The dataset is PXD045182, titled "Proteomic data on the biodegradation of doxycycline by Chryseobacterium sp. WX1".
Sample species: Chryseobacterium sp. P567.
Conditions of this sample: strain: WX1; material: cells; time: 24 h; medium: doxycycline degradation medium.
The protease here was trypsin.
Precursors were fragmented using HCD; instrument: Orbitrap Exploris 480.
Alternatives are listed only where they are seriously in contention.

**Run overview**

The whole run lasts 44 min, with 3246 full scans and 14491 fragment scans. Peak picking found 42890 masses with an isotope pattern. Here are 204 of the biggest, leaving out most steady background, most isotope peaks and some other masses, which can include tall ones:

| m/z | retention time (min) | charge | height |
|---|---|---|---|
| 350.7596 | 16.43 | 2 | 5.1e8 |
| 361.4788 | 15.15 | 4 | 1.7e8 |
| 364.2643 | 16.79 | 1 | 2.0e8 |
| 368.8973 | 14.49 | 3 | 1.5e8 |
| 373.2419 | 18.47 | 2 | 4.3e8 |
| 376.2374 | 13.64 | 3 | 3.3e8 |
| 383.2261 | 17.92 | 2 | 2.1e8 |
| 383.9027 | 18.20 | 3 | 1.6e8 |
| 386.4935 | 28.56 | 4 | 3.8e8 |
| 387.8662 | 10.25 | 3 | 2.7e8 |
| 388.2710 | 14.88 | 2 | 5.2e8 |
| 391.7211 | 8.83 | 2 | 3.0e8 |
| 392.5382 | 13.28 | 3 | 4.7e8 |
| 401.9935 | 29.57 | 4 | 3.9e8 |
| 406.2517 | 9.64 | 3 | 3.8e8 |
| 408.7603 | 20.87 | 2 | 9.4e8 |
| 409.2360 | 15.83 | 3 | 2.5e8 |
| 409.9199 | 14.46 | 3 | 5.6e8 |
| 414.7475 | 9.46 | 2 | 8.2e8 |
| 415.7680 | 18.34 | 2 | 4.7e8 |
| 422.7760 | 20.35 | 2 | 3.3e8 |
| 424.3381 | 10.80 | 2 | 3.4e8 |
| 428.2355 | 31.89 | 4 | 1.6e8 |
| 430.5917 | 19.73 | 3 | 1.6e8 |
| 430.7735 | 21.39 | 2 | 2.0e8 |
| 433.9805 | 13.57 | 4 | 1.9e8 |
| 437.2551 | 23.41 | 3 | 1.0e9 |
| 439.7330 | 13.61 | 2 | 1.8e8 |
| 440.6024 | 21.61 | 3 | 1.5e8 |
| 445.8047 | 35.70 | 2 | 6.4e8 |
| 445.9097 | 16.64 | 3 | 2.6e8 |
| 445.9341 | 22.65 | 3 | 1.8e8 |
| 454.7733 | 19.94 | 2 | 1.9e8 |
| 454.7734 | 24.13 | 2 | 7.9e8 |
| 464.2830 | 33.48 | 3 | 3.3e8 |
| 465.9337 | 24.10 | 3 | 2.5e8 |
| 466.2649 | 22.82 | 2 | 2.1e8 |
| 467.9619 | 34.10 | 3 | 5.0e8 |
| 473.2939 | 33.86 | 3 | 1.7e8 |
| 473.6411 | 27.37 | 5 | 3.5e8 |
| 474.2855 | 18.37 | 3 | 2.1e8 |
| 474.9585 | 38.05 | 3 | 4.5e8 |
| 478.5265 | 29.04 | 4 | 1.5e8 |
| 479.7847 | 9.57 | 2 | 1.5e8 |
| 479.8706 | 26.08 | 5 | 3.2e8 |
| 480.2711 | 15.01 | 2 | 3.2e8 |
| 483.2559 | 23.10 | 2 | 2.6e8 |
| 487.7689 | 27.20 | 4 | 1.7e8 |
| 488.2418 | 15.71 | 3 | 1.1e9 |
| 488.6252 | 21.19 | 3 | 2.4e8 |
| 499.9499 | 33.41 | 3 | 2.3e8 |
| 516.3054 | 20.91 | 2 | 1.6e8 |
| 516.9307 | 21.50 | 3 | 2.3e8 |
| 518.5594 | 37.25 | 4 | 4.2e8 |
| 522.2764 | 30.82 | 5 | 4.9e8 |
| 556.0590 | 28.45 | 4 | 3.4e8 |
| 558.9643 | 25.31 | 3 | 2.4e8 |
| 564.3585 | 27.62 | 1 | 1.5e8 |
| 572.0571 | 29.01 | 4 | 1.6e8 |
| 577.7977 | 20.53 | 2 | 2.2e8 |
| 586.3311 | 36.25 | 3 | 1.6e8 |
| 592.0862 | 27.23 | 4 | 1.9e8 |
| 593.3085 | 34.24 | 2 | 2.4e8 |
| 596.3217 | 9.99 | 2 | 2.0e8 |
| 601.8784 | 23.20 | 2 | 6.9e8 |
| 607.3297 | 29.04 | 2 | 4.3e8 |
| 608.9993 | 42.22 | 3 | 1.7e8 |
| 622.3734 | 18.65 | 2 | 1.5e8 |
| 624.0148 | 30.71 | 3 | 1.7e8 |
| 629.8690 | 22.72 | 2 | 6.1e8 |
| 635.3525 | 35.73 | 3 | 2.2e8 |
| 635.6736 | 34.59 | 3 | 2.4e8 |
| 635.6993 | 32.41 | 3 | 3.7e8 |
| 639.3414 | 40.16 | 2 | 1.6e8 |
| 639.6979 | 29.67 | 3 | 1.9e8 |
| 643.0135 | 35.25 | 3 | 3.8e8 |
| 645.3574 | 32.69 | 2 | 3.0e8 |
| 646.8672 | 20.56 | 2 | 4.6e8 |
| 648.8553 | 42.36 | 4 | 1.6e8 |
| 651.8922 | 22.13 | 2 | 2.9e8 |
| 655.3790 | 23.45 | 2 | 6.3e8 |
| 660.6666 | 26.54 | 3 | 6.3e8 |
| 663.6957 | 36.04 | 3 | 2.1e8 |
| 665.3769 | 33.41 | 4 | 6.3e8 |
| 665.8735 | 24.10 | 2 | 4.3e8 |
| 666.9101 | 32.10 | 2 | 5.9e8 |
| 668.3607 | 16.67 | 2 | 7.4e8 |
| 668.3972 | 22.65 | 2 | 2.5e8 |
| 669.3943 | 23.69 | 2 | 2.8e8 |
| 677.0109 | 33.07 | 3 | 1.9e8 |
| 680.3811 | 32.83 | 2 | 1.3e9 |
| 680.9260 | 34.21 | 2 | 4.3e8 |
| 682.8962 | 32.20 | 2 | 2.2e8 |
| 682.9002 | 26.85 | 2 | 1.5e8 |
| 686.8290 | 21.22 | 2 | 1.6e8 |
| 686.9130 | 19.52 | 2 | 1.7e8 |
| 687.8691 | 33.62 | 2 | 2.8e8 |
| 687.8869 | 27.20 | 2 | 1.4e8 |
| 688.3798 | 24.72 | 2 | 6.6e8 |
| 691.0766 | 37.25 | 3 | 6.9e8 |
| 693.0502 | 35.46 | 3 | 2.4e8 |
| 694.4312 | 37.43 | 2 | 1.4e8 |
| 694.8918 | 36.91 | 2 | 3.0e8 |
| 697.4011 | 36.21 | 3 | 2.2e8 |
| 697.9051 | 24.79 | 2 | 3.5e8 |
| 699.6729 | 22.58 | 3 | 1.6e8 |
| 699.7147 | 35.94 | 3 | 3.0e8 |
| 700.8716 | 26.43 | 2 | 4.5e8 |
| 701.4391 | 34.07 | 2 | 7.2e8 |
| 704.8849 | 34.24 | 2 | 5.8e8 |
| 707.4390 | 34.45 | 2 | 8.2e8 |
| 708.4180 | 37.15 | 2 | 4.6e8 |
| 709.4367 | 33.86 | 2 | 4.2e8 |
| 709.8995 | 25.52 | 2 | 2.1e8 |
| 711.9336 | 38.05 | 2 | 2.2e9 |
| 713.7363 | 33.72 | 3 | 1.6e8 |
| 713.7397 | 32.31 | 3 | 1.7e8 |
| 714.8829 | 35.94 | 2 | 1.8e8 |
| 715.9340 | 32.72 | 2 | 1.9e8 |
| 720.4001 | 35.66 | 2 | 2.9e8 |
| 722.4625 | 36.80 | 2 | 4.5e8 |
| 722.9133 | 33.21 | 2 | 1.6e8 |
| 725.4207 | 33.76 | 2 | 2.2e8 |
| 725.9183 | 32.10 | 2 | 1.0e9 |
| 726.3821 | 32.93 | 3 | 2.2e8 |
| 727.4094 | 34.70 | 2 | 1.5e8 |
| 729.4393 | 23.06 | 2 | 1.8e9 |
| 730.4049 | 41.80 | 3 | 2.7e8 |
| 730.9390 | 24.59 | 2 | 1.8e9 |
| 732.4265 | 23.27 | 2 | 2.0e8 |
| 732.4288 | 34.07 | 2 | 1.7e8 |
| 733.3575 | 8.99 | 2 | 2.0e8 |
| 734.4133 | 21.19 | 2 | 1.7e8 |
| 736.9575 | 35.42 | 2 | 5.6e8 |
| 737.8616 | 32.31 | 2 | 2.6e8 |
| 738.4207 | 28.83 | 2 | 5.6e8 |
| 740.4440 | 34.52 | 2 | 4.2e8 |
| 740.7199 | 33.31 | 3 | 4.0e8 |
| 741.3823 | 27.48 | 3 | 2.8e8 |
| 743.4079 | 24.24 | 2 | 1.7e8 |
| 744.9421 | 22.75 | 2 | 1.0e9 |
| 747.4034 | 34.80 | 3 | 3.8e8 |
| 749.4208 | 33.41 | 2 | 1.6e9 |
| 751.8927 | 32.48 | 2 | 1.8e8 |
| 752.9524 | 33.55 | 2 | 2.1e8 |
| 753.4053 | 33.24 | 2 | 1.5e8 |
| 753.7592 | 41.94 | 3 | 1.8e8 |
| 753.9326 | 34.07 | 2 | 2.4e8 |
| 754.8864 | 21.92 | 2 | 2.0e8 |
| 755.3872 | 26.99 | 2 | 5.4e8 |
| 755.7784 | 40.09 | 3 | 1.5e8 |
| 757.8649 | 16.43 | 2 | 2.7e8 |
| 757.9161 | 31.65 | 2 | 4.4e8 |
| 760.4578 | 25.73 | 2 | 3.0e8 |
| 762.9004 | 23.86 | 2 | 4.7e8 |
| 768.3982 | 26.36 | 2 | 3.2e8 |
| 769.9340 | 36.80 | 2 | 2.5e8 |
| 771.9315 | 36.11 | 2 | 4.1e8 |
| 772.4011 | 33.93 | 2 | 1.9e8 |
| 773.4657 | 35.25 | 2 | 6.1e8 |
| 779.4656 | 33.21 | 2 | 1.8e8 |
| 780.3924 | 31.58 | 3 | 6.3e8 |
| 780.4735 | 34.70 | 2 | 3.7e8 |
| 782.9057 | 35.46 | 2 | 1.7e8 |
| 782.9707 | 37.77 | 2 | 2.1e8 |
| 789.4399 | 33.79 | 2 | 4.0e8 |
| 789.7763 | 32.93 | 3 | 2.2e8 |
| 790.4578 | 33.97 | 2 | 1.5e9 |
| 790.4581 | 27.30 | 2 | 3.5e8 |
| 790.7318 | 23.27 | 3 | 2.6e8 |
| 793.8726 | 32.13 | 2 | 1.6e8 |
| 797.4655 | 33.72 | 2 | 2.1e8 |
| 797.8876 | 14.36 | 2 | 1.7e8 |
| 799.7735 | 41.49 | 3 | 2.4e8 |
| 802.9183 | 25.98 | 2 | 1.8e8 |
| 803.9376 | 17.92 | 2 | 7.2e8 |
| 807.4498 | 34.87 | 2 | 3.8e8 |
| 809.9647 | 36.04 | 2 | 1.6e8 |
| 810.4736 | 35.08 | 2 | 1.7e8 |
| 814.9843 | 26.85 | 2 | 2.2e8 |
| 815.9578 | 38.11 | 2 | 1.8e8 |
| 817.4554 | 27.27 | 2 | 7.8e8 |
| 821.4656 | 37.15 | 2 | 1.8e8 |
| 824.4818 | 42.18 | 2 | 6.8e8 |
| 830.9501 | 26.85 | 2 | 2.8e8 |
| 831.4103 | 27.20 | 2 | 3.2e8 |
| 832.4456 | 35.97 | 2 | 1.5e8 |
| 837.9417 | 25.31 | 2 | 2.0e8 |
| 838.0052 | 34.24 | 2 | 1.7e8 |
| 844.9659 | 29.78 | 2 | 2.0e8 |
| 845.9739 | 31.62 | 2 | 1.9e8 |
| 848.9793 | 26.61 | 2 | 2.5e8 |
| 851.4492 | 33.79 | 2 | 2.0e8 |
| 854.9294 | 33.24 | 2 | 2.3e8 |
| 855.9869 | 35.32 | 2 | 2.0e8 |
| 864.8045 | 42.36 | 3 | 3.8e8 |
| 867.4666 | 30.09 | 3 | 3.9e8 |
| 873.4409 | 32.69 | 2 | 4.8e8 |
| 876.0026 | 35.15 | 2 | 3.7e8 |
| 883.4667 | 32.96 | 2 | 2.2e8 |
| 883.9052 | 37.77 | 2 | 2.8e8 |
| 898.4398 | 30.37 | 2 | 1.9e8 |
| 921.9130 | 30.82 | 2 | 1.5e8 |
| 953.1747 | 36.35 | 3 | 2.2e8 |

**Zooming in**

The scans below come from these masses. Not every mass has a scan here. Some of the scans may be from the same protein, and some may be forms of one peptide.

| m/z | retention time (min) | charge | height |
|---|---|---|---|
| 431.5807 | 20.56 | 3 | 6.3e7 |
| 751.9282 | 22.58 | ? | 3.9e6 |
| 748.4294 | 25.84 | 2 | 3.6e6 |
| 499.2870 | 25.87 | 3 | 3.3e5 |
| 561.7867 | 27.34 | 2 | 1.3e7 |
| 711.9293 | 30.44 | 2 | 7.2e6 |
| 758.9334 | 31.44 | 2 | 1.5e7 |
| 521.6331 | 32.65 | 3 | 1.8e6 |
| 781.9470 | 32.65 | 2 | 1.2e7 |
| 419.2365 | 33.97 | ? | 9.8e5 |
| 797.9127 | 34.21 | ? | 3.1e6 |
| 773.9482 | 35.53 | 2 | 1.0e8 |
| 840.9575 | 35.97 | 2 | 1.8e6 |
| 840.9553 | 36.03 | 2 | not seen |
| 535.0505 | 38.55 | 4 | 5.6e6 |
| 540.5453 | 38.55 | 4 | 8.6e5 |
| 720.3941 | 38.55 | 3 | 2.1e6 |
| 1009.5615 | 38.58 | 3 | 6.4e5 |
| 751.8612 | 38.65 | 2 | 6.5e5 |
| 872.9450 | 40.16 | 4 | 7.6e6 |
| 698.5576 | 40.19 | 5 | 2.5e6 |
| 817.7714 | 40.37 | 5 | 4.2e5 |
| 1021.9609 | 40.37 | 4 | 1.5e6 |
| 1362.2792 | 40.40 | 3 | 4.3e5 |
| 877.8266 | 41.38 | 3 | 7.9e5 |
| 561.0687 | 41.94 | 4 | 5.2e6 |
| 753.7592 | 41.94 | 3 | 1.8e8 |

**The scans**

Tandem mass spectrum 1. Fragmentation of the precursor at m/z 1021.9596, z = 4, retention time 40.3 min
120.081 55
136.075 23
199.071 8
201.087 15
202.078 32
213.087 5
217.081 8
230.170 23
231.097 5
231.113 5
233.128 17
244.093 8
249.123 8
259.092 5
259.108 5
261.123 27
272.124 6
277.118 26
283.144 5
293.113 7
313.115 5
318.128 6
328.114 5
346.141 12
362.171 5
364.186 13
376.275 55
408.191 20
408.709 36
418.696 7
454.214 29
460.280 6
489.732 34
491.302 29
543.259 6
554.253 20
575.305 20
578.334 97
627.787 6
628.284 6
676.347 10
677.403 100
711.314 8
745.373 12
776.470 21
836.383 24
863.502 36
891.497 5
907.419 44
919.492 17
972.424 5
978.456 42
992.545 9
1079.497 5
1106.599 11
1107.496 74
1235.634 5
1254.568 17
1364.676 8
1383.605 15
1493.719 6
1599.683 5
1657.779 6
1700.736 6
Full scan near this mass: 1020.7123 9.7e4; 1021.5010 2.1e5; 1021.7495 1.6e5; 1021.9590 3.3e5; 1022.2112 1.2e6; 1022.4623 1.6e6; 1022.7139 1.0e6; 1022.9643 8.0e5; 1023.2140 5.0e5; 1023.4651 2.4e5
Peaks accounted for:
mz,ion
376.28,y1
491.30,y2
578.33,y3
677.40,y4
776.47,y5
863.50,y6
992.55,y7
1235.63,y9
1364.68,y10
1493.72,y11
460.28,b2
575.31,b3
676.35,b4
836.38,b5
907.42,b6
978.46,b7
1107.50,b8
1254.57,b9
1383.61,b10
1599.68,b12
1700.74,b13
199.07,internal DT-H2O
201.09,internal AE
213.09,internal ET-H2O
217.08,internal DT
231.10,internal ET
233.13,internal PY-CO
244.09,internal EN
249.12,internal EF-CO
259.09,internal EE
259.11,internal EF-H2O
261.12,internal PY
272.12,internal AAE
277.12,internal EF
293.11,internal YE
318.13,internal SET
362.17,internal TPY
408.19,internal PYF
120.08,imm. F
136.08,imm. Y
230.17,whole tag
Candidates:
* [TMT6plex]-MVDTC[Carbamidomethyl]AAEFESETPYFYGTYEEENESVVSDK[TMT6plex], 99%

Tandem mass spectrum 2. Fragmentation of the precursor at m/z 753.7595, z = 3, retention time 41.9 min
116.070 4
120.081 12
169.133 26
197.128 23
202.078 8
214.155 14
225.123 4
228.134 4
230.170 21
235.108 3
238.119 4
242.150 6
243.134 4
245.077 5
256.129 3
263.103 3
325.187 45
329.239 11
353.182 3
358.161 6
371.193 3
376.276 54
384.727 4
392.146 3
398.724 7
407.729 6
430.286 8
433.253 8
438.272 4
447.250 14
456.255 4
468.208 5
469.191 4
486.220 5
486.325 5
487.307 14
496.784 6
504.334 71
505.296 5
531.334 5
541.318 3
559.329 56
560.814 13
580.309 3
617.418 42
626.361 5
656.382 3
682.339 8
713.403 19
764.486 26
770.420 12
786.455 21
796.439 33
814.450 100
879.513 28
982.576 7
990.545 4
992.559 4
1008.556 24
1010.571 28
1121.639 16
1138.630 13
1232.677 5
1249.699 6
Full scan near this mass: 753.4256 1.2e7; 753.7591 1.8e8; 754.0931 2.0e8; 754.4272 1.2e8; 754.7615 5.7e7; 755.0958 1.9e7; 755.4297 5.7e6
Peaks accounted for:
mz,ion
376.28,y1
504.33,y2
617.42,y3
764.49,y4
879.51,y5
1008.56,y6
1121.64,y7
1249.70,y8
329.24,b1
430.29,b2
559.33,b3
656.38,b4
713.40,b5
814.45,b6
1010.57,b8
1138.63,b9
486.33,y2-H2O
487.31,y2-NH3
990.55,y6-H2O
1232.68,y8-NH3
541.32,b3-H2O
796.44,b6-H2O
992.56,b8-H2O
531.33,a3
786.46,a6
982.58,a8
169.13,internal PV-CO
197.13,internal PV
214.16,internal QL-CO
225.12,internal LE-H2O
228.13,internal VQ
235.11,internal DF-CO
238.12,internal PGT-H2O
242.15,internal QL
243.13,internal LE
245.08,internal ED
256.13,internal PGT
263.10,internal DF
325.19,internal PVQ
353.18,internal PGTP
358.16,internal LED
371.19,internal QLE
392.15,internal EDF
438.27,internal PVQL
486.22,internal QLED
580.31,internal PGTPVQ
682.34,internal PVQLED
120.08,imm. F
230.17,whole tag
Candidates:
* [TMT6plex]-VTEPGTPVQLEDFLQK[TMT6plex], 50%
* [TMT6plex]-VTEPGTPVQIEDFLQK[TMT6plex], 50%
These differ only by I and L, which have the same mass.

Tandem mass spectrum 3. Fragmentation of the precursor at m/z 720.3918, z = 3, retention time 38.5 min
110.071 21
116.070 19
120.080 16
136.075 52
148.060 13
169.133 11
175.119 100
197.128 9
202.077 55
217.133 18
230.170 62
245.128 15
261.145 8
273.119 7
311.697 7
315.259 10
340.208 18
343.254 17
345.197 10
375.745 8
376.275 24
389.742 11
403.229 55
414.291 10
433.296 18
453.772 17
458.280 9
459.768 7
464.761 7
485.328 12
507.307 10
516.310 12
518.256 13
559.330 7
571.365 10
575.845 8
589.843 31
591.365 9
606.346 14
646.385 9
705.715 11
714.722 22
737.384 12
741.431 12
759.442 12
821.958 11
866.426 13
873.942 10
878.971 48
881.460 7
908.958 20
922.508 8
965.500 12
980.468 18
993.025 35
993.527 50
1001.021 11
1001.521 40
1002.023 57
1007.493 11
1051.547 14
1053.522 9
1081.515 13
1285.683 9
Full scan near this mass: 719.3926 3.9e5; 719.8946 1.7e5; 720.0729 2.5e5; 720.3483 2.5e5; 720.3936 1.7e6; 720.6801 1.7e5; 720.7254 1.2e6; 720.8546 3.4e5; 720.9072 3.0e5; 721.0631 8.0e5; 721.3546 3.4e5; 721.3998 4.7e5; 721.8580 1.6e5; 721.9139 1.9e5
Peaks accounted for:
mz,ion
175.12,y1
403.23,y3
518.26,y4
908.96,y17²⁺
343.25,b1
414.29,b2
485.33,b3
311.70,b4²⁺
340.21,b5²⁺
389.74,b6²⁺
453.77,b7²⁺
878.97,b15²⁺
993.03,b17²⁺
273.12,y2-NH3
315.26,a1
714.72,parent-NH3³⁺
110.07,imm. H
230.17,whole tag
993.53,b17²⁺ 13C
Candidates:
* [TMT6plex]-LAAHGVQILGTSLEDLDR, carrying a sodium ion in place of a proton (+21.982 Da) at an undetermined site, 90%

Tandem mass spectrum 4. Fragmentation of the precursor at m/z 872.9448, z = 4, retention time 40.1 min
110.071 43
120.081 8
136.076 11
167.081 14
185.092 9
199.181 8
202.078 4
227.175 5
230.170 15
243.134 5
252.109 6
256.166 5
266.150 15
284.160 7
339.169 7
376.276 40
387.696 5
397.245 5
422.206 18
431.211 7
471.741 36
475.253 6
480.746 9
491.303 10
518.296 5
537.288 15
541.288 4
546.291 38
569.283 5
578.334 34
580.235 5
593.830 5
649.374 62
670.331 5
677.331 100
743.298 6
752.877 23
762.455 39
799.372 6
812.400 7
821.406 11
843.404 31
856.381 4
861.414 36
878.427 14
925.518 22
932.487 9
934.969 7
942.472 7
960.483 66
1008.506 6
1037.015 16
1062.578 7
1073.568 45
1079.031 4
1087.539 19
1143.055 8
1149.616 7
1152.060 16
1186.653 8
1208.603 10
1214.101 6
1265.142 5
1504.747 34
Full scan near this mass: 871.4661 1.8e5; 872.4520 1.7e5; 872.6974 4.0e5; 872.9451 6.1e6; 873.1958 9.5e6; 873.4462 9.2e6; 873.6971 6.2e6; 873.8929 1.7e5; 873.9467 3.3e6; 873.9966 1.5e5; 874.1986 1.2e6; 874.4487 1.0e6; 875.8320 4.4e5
Peaks accounted for:
mz,ion
376.28,y1
491.30,y2
578.33,y3
649.37,y4
762.46,y5
925.52,y6
1062.58,y7
1149.62,y8
1504.75,y11
752.88,y11²⁺
821.41,y12²⁺
878.43,y13²⁺
934.97,y14²⁺
1008.51,y15²⁺
1037.02,y16²⁺
1087.54,y17²⁺
1152.06,y18²⁺
1208.60,y19²⁺
1265.14,y20²⁺
475.25,b2
546.29,b3
677.33,b4
861.41,b6
960.48,b7
1073.57,b8
1186.65,b9
1214.10,b20²⁺
812.40,y12-H2O²⁺
1079.03,y17-NH3²⁺
1143.06,y18-H2O²⁺
843.40,b6-H2O
942.47,b7-H2O
518.30,a3
932.49,a7
167.08,internal PS-H2O
185.09,internal PS
199.18,internal LI-CO
227.18,internal LI
243.13,internal IE
252.11,internal NH
266.15,internal PSV-H2O
284.16,internal PSV
397.25,internal PSVL
580.24,internal PEESH
743.30,internal PEESHY
110.07,imm. H
120.08,imm. F
136.08,imm. Y
230.17,whole tag
Candidates:
* [TMT6plex]-MNAMPSVLIETGFINHPEESHYIASDK[TMT6plex], 99%

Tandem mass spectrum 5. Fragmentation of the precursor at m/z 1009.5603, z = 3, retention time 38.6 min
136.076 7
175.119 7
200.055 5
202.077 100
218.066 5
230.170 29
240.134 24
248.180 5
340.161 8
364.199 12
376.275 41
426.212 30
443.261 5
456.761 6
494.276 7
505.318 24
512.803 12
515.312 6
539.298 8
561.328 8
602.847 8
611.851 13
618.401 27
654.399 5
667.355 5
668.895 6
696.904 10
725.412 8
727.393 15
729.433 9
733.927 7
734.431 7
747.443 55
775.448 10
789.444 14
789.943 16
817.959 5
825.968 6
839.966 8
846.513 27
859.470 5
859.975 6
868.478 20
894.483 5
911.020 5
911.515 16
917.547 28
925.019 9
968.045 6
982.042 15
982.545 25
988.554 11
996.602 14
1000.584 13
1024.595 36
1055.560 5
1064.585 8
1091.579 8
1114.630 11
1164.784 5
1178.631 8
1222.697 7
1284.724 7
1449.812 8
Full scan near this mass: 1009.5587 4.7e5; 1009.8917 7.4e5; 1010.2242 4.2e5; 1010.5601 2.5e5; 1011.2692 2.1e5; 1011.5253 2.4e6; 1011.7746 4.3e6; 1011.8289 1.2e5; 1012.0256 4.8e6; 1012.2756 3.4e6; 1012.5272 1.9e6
Peaks accounted for:
mz,ion
376.28,y1
505.32,y2
618.40,y3
747.44,y4
846.51,y5
917.55,y6
1064.59,y7
1178.63,y8
515.31,b2
727.39,b4
364.20,b4²⁺
911.52,b6
1024.60,b7
512.80,b7²⁺
561.33,b8²⁺
1222.70,b9
611.85,b9²⁺
696.90,b11²⁺
1449.81,b12
725.41,b12²⁺
789.44,b13²⁺
839.97,b14²⁺
868.48,b15²⁺
925.02,b16²⁺
982.04,b17²⁺
1055.56,b18²⁺
729.43,y4-H2O
1000.58,y7-CH4SO
1114.63,y8-CH4SO
1284.72,y10-CH4SO
894.48,b6-NH3
602.85,b9-H2O²⁺
859.47,b15-H2O²⁺
996.60,a7
230.17,whole tag
789.94,b13²⁺ 13C
859.98,b15-H2O²⁺ 13C
982.55,b17²⁺ 13C
Candidates:
* [TMT6plex]-ERPDALLPTLGGQTGLNM[Oxidation]AVELEK[TMT6plex], 99%

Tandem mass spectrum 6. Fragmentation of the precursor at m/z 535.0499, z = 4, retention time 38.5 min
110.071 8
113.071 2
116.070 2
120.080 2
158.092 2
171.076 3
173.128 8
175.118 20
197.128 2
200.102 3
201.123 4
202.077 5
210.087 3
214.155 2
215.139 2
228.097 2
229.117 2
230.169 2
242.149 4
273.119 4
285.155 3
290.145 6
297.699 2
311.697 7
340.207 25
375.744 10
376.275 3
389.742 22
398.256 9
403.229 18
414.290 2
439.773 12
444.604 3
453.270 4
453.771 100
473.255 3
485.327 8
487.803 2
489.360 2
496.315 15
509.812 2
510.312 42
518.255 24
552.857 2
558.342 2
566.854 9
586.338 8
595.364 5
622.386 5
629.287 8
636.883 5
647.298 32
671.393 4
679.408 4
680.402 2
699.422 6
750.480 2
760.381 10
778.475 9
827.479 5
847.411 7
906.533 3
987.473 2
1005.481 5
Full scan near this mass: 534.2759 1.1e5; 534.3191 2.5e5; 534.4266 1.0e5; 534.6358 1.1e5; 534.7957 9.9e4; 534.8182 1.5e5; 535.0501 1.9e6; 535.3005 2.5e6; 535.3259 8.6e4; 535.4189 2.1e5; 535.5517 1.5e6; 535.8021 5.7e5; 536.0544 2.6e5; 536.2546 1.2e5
Relative to scan 3, this peptide measures about 21.98 Da lighter. Recurring here: scan 3's b3, b4²⁺, b5²⁺, b6²⁺, b7²⁺, y1, y3 and y4.
Peaks accounted for:
mz,ion
175.12,y1
290.15,y2
403.23,y3
518.26,y4
647.30,y5
760.38,y6
847.41,y7
1005.48,y9
414.29,b2
485.33,b3
622.39,b4
311.70,b4²⁺
679.41,b5
340.21,b5²⁺
778.48,b6
389.74,b6²⁺
906.53,b7
453.77,b7²⁺
510.31,b8²⁺
566.85,b9²⁺
595.36,b10²⁺
158.09,y1-NH3
273.12,y2-NH3
629.29,y5-H2O
987.47,y9-H2O
558.34,b9-NH3²⁺
636.88,b11-H2O²⁺
680.40,b12-H2O²⁺
750.48,a6
173.13,internal SL-CO
201.12,internal SL
214.16,internal QI-CO
229.12,internal DL
242.15,internal QI
285.16,internal GVQ
110.07,imm. H
230.17,whole tag
Candidates:
* [TMT6plex]-LAAHGVQILGTSLEDLDR, 99%

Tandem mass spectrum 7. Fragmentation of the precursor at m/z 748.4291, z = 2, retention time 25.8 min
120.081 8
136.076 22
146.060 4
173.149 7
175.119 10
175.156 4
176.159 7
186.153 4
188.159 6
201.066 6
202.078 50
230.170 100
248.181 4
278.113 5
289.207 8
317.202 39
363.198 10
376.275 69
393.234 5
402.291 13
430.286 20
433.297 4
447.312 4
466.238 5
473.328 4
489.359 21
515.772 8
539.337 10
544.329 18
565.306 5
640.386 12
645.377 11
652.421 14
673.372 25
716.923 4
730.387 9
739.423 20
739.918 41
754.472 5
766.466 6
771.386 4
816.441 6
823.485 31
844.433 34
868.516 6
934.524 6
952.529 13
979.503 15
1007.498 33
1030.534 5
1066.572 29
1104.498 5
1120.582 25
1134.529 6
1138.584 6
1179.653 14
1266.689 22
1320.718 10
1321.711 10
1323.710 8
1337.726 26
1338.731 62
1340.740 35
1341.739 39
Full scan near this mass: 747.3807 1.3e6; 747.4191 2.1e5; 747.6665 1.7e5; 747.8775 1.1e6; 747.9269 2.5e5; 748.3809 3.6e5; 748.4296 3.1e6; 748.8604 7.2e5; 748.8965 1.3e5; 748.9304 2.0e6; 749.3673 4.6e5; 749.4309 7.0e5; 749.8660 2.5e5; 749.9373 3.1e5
Peaks accounted for:
mz,ion
376.28,y1
489.36,y2
652.42,y3
766.47,y4
823.49,y5
952.53,y6
1066.57,y7
1179.65,y8
317.20,b1
430.29,b2
544.33,b3
673.37,b4
730.39,b5
844.43,b6
1007.50,b7
1120.58,b8
934.52,y6-H2O
289.21,a1
402.29,a2
645.38,a4
816.44,a6
979.50,a7
739.42,parent-H2O²⁺
739.92,parent-NH3²⁺
278.11,internal NY
136.08,imm. Y
230.17,whole tag
Candidates:
* [TMT6plex]-SINEGNYIK[TMT6plex], 99%

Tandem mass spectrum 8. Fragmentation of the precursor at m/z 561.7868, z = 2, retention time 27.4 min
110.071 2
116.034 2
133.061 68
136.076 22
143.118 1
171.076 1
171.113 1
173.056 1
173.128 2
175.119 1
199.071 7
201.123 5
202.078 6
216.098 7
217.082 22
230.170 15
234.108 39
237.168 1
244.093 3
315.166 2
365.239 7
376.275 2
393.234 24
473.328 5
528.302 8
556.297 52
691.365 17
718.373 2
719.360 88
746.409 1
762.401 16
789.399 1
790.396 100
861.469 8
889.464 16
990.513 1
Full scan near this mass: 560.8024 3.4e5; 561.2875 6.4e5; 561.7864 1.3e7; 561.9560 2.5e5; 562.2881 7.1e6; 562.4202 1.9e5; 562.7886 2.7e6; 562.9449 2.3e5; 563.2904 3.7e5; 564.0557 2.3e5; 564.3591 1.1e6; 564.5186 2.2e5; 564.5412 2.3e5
Peaks accounted for:
mz,ion
133.06,y1
234.11,y2
393.23,b1
556.30,b2
719.36,b3
790.40,b4
889.46,b5
990.51,b6
116.03,y1-NH3
216.10,y2-H2O
217.08,y2-NH3
315.17,y3-H2O
365.24,a1
528.30,a2
691.37,a3
762.40,a4
861.47,a5
143.12,internal AV-CO
171.11,internal AV
173.13,internal VT-CO
201.12,internal VT
136.08,imm. Y
230.17,whole tag
Candidates:
* [TMT6plex]-YYYAVTN, 99%

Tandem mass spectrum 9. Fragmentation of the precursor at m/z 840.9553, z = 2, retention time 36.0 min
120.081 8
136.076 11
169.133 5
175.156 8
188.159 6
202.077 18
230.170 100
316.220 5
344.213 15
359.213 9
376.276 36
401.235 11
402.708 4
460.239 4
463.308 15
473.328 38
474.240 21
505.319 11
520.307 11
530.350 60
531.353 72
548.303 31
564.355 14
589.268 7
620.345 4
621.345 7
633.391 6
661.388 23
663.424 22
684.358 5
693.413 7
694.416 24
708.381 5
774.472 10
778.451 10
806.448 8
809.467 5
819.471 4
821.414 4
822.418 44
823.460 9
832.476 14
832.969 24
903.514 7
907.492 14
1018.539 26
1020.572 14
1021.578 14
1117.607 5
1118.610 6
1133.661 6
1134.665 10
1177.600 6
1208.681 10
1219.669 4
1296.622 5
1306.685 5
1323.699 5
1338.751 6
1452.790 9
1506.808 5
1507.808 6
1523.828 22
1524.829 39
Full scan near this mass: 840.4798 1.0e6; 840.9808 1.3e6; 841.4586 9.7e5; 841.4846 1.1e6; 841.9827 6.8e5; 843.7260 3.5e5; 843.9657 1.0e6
Peaks accounted for:
mz,ion
376.28,y1
505.32,y2
620.35,y3
359.21,b1
474.24,b2
589.27,b3
120.08,imm. F
230.17,whole tag
Candidates:
* [TMT6plex]-EN[Deamidated]DVIFLDEK[TMT6plex], 40%

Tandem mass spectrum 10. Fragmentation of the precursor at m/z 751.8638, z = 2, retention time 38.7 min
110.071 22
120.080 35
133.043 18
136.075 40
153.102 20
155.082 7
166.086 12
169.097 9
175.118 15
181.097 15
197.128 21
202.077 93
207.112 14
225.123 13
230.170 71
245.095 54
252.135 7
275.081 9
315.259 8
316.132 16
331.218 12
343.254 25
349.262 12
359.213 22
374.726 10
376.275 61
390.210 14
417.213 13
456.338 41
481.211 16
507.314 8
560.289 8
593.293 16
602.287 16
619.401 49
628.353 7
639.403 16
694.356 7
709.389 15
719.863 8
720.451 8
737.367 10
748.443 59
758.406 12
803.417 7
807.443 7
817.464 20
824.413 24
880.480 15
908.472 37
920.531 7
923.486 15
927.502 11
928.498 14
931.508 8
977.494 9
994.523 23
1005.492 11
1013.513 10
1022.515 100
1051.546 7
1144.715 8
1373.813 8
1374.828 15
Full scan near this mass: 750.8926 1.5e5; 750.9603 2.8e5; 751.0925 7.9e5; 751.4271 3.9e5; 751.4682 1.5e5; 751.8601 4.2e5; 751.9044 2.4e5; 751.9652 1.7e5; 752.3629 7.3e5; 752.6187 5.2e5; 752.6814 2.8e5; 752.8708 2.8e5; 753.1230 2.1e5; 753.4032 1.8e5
Peaks accounted for:
mz,ion
166.09,y1
481.21,y4
343.25,b1
456.34,b2
619.40,b3
748.44,b4
908.47,b5
1022.52,b6
417.21,y4-CH4SO
1005.49,b6-NH3
315.26,a1
720.45,a4
880.48,a5
994.52,a6
719.86,parent-CH4SO²⁺
316.13,internal PM[Oxidation]A
120.08,imm. F
133.04,imm. C(cam)
136.08,imm. Y
230.17,whole tag
Candidates:
* [TMT6plex]-LLYEC[Carbamidomethyl]NPM[Oxidation]AF, 99%

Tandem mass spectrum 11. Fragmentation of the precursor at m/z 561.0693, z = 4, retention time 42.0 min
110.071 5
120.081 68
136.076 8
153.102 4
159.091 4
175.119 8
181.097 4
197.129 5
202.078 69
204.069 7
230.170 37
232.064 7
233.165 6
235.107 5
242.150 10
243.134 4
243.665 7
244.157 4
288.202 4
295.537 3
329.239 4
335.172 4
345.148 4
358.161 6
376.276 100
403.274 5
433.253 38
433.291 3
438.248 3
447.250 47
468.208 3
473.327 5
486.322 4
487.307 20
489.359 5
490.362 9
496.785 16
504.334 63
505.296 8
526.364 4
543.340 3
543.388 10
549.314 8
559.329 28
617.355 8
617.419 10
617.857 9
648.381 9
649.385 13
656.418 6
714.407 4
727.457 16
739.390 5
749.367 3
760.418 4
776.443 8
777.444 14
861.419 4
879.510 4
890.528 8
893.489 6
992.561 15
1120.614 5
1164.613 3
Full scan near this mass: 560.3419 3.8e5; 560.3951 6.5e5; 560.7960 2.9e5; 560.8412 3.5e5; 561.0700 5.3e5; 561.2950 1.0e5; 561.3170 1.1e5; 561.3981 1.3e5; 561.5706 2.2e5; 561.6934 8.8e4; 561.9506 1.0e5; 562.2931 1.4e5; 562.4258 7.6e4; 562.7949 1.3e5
Peaks accounted for:
mz,ion
376.28,y1
504.33,y2
617.42,y3
879.51,y5
329.24,b1
559.33,b3
893.49,b7
992.56,b8
1120.61,b9
486.32,y2-H2O
487.31,y2-NH3
244.16,y2-NH3²⁺
714.41,y10-H2O²⁺
153.10,internal T[Dehydrated]P-CO
181.10,internal T[Dehydrated]P
197.13,internal PV
242.15,internal QL
243.13,internal LE
335.17,internal PGT[Dehydrated]P
358.16,internal LED
120.08,imm. F
230.17,whole tag
Candidates:
* [TMT6plex]-VTEPGT[Dehydrated]PVQLEDFLQK[TMT6plex], 40%
* [TMT6plex]-VTEPGT[Dehydrated]PVQIEDFLQK[TMT6plex], 40%
These differ only by I and L, which have the same mass.

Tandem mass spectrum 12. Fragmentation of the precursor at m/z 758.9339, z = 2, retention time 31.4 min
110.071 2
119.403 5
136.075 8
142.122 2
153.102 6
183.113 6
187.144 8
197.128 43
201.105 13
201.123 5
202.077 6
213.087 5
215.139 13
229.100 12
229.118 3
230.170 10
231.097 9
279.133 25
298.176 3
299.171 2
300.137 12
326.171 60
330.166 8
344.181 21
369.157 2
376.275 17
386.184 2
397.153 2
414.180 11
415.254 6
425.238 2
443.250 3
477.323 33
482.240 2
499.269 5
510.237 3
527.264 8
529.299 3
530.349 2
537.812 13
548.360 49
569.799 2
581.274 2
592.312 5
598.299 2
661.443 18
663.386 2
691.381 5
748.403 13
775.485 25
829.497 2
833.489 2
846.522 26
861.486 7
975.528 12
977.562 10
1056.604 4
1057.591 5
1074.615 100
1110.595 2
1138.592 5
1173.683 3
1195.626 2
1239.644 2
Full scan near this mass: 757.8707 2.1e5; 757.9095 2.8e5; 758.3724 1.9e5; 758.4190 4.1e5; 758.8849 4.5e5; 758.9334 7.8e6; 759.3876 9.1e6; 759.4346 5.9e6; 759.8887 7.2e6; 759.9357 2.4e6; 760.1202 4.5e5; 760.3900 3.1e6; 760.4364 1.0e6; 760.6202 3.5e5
Peaks accounted for:
mz,ion
376.28,y1
477.32,y2
548.36,y3
661.44,y4
775.49,y5
846.52,y6
977.56,y7
1074.62,y8
537.81,y8²⁺
1173.68,y9
215.14,b2
344.18,b3
443.25,b4
530.35,y3-H2O
829.50,y6-NH3
415.25,y6-NH3²⁺
1056.60,y8-H2O
1057.59,y8-NH3
529.30,y8-NH3²⁺
197.13,b2-H2O
326.17,b3-H2O
425.24,b4-H2O
187.14,a2
201.11,internal PM-CO
201.12,internal EV-CO
213.09,internal TE-H2O
229.10,internal PM
229.12,internal EV
231.10,internal TE
299.17,internal ANL
300.14,internal PMA
330.17,internal TEV
414.18,internal PMAN
527.26,internal PMANL
598.30,internal PMANLA
230.17,whole tag
Candidates:
* ITEVPMANLATK[TMT6plex], 99%

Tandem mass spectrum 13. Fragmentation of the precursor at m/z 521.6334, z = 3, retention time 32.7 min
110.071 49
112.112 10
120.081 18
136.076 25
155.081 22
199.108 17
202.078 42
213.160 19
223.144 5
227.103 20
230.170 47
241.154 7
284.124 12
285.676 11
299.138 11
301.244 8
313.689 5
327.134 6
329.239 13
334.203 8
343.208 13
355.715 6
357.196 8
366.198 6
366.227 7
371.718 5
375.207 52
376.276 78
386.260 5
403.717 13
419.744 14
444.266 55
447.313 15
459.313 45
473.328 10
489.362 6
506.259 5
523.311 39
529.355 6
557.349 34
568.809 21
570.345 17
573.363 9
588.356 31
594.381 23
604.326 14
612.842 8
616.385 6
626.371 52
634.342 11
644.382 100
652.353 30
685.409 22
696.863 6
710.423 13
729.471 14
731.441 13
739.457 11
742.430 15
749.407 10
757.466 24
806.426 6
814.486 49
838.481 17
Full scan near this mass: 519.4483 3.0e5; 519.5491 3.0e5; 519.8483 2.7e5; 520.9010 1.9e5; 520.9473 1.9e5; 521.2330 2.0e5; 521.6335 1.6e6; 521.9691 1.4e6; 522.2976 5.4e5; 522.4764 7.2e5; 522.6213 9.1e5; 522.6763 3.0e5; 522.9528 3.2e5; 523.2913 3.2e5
Peaks accounted for:
mz,ion
376.28,y1
523.31,y2
652.35,y3
749.41,y4
375.21,y4²⁺
806.43,y5
403.72,y5²⁺
329.24,b1
444.27,b2
557.35,b3
644.38,b4
757.47,b5
814.49,b6
459.31,y2-CH4SO
588.36,y3-CH4SO
634.34,y3-H2O
685.41,y4-CH4SO
343.21,y4-CH4SO²⁺
366.20,y4-H2O²⁺
742.43,y5-CH4SO
371.72,y5-CH4SO²⁺
626.37,b4-H2O
739.46,b5-H2O
301.24,a1
529.36,a3
616.39,a4
729.47,a5
155.08,internal GP
199.11,internal PE-CO
227.10,internal PE
284.12,internal GPE
230.17,whole tag
Candidates:
* [TMT6plex]-VDISLGPEM[Oxidation]K[TMT6plex], 99%

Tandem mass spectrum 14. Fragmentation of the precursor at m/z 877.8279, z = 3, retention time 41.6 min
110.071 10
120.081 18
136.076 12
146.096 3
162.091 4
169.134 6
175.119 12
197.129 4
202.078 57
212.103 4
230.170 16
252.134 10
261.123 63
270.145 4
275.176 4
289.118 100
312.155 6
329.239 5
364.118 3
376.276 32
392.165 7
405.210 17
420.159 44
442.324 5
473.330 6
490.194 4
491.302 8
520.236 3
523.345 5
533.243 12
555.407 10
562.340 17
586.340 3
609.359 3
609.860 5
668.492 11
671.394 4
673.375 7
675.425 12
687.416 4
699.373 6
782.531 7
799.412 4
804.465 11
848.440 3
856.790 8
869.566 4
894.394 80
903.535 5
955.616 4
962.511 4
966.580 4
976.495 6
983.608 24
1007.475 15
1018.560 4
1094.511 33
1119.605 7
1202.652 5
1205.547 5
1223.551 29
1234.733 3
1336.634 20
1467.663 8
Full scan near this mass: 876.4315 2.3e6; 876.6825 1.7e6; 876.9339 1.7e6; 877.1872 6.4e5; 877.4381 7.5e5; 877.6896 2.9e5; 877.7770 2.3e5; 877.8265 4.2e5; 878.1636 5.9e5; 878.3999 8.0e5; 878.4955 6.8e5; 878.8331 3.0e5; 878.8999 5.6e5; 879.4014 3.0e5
Peaks accounted for:
mz,ion
376.28,y1
491.30,y2
562.34,y3
675.43,y4
804.47,y5
903.54,y6
1018.56,y7
1119.61,y8
329.24,b1
442.32,b2
555.41,b3
668.49,b4
782.53,b5
869.57,b6
983.61,b7
1202.65,y9-CH4SO
966.58,b7-NH3
1234.73,b10-H2O
955.62,a7
230.17,whole tag
Candidates:
* [TMT6plex]-VILINSNPATIM[Oxidation]TDVEIADK[TMT6plex], 99%

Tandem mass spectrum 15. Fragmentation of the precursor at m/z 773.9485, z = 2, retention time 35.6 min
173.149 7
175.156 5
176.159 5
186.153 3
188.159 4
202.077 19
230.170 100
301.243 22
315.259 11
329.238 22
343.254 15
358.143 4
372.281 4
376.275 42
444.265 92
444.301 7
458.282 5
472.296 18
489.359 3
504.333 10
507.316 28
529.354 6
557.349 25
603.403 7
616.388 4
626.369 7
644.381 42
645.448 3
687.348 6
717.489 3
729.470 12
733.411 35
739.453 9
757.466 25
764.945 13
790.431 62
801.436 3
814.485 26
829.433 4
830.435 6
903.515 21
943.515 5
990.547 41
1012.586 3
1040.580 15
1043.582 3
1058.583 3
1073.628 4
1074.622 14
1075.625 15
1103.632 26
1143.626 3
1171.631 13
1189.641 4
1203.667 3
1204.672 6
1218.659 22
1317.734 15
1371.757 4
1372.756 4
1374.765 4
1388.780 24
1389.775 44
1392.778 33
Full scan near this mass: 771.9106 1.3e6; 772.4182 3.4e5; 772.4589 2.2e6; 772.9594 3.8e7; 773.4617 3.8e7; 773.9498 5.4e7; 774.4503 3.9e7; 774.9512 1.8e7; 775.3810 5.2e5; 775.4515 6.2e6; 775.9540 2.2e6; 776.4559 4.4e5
Compared with scan 13, this peptide measures about 16.00 Da lighter. The peaks in common include that scan's b1, b2, b3, b4, b5, b6 and y1. Moved by the same mass: scan 13's y2 to 507.32, y4 to 733.41, y5 to 790.43.
Peaks accounted for:
mz,ion
376.28,y1
507.32,y2
733.41,y4
790.43,y5
903.52,y6
990.55,y7
1103.63,y8
1218.66,y9
329.24,b1
444.27,b2
557.35,b3
644.38,b4
757.47,b5
814.49,b6
1040.58,b8
1171.63,b9
626.37,b4-H2O
739.45,b5-H2O
301.24,a1
529.35,a3
616.39,a4
729.47,a5
1012.59,a8
1143.63,a9
764.95,parent-H2O²⁺
358.14,internal PEM
230.17,whole tag
Candidates:
* [TMT6plex]-VDISLGPEMK[TMT6plex], 99%

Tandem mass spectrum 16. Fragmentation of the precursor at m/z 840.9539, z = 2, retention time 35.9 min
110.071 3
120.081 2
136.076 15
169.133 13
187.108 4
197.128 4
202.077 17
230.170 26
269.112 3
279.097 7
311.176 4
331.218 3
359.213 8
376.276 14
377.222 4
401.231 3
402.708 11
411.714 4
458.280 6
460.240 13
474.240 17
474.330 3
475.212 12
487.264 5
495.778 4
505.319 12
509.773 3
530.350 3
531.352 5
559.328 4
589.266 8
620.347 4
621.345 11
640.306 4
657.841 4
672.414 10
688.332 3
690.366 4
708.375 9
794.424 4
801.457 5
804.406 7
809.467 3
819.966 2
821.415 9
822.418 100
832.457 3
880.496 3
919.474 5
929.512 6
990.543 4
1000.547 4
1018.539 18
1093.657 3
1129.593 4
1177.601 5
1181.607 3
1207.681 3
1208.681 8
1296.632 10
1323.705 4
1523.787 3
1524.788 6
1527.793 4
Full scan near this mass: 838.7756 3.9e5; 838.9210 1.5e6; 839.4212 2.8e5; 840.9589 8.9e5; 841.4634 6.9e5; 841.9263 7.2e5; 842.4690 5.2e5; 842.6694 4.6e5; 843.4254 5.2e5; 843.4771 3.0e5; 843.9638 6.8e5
Peaks accounted for:
mz,ion
376.28,y1
505.32,y2
620.35,y3
880.50,y5
1207.68,y8
359.21,b1
474.24,b2
589.27,b3
688.33,b4
331.22,a1
120.08,imm. F
230.17,whole tag
Candidates:
* [TMT6plex]-EN[Deamidated]DVIFLDEK[TMT6plex], 90%

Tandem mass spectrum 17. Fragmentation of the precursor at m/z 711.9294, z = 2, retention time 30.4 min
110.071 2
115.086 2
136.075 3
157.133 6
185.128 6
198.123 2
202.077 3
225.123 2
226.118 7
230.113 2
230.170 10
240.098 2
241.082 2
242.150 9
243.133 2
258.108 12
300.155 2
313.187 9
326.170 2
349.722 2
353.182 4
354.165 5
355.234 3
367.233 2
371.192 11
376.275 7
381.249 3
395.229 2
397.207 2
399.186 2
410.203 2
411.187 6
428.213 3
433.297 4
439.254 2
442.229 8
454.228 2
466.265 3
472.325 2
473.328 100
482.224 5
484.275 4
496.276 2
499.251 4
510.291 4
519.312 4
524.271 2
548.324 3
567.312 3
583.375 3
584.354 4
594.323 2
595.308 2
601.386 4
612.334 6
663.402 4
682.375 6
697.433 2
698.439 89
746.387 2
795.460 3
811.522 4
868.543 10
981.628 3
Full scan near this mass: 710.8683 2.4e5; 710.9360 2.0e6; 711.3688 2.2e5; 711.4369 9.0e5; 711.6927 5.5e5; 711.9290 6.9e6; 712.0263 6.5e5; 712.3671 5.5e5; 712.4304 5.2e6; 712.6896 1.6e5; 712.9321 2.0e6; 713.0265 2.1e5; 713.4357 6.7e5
Peaks accounted for:
mz,ion
376.28,y1
473.33,y2
601.39,y3
698.44,y4
811.52,y5
868.54,y6
981.63,y7
185.13,b2
313.19,b3
442.23,b4
612.33,b6
583.38,y3-H2O
584.35,y3-NH3
594.32,b6-H2O
595.31,b6-NH3
157.13,a2
198.12,internal PQ-CO
225.12,internal EL-H2O
226.12,internal PQ
230.11,internal QE-CO
240.10,internal QE-H2O
242.15,internal LQ
243.13,internal EL
258.11,internal QE
300.16,internal ELG
353.18,internal LQE-H2O
371.19,internal LQE
381.25,internal LGIP
428.21,internal QELG
484.28,internal LQEL
230.17,whole tag
Candidates:
* ALQELGIPQPK[TMT6plex], 99%

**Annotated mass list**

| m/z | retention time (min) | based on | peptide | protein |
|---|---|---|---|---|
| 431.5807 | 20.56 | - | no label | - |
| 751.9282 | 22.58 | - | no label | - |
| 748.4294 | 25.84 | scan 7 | [TMT6plex]-SINEGNYIK[TMT6plex] | fbp |
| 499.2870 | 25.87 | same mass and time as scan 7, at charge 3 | [TMT6plex]-SINEGNYIK[TMT6plex] | fbp |
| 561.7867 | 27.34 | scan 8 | [TMT6plex]-YYYAVTN | N-acetylmuramoyl-L-alanine amidase (A0A411DU74) |
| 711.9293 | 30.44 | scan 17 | ALQELGIPQPK[TMT6plex] | carB |
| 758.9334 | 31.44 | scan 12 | ITEVPMANLATK[TMT6plex] | carB |
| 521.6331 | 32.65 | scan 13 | [TMT6plex]-VDISLGPEM[Oxidation]K[TMT6plex] | carB |
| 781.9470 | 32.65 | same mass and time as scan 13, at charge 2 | [TMT6plex]-VDISLGPEM[Oxidation]K[TMT6plex] | carB |
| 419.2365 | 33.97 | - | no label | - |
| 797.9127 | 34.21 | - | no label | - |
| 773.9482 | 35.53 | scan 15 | [TMT6plex]-VDISLGPEMK[TMT6plex] | carB |
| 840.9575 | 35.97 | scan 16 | [TMT6plex]-EN[Deamidated]DVIFLDEK[TMT6plex] | N-acetylmuramoyl-L-alanine amidase (A0A411DU74) |
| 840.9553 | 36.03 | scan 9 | [TMT6plex]-EN[Deamidated]DVIFLDEK[TMT6plex] (only a guess) | N-acetylmuramoyl-L-alanine amidase (A0A411DU74), if the peptide is right |
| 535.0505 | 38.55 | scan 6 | [TMT6plex]-LAAHGVQILGTSLEDLDR | carB |
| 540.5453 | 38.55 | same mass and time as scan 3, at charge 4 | [TMT6plex]-LAAHGVQILGTSLEDLDR with a sodium ion in place of a proton (+21.982 Da); the site is not settled | carB |
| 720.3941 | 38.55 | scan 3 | [TMT6plex]-LAAHGVQILGTSLEDLDR plus a sodium ion in place of a proton (+21.982 Da), site not determined | carB |
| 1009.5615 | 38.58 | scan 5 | [TMT6plex]-ERPDALLPTLGGQTGLNM[Oxidation]AVELEK[TMT6plex] | carB |
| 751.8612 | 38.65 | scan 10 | [TMT6plex]-LLYEC[Carbamidomethyl]NPM[Oxidation]AF | fbp |
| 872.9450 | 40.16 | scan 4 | [TMT6plex]-MNAMPSVLIETGFINHPEESHYIASDK[TMT6plex] | N-acetylmuramoyl-L-alanine amidase (A0A411DU74) |
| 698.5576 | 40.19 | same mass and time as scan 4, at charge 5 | [TMT6plex]-MNAMPSVLIETGFINHPEESHYIASDK[TMT6plex] | N-acetylmuramoyl-L-alanine amidase (A0A411DU74) |
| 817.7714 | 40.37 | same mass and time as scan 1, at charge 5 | [TMT6plex]-MVDTC[Carbamidomethyl]AAEFESETPYFYGTYEEENESVVSDK[TMT6plex] | carB |
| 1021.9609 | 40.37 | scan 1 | [TMT6plex]-MVDTC[Carbamidomethyl]AAEFESETPYFYGTYEEENESVVSDK[TMT6plex] | carB |
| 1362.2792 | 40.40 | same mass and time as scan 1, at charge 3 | [TMT6plex]-MVDTC[Carbamidomethyl]AAEFESETPYFYGTYEEENESVVSDK[TMT6plex] | carB |
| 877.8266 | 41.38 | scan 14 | [TMT6plex]-VILINSNPATIM[Oxidation]TDVEIADK[TMT6plex] | carB |
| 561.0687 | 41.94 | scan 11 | [TMT6plex]-VTEPGT[Dehydrated]PVQLEDFLQK[TMT6plex] (I or L uncertain) | fbp |
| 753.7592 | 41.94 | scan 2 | [TMT6plex]-VTEPGTPVQLEDFLQK[TMT6plex] (I or L uncertain) | fbp |

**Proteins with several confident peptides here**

- Scans 1, 3, 5, 6, 12, 13, 14, 15 and 17: 7 peptides of Carbamoyl phosphate synthase large chain (carB, A0A411DKQ7, Chryseobacterium indologenes). These scans cover residues 43-62, 80-103, 522-552, 647-664, 674-684, 848-859 and 897-906 of its 1059 residues.
- Scans 2, 7, 10 and 11: 3 peptides of Fructose-1,6-bisphosphatase class 1 (fbp, A0A1Z3W3B3, Chryseobacterium indologenes). These scans cover residues 142-157, 212-220 and 278-287 of its 338 residues.
- Scans 4, 8 and 16: 3 peptides of N-acetylmuramoyl-L-alanine amidase (EU348_12515, A0A411DU74, Chryseobacterium indologenes). These scans cover residues 126-135, 197-223 and 305-311 of its 414 residues. Scan 9 may belong here too.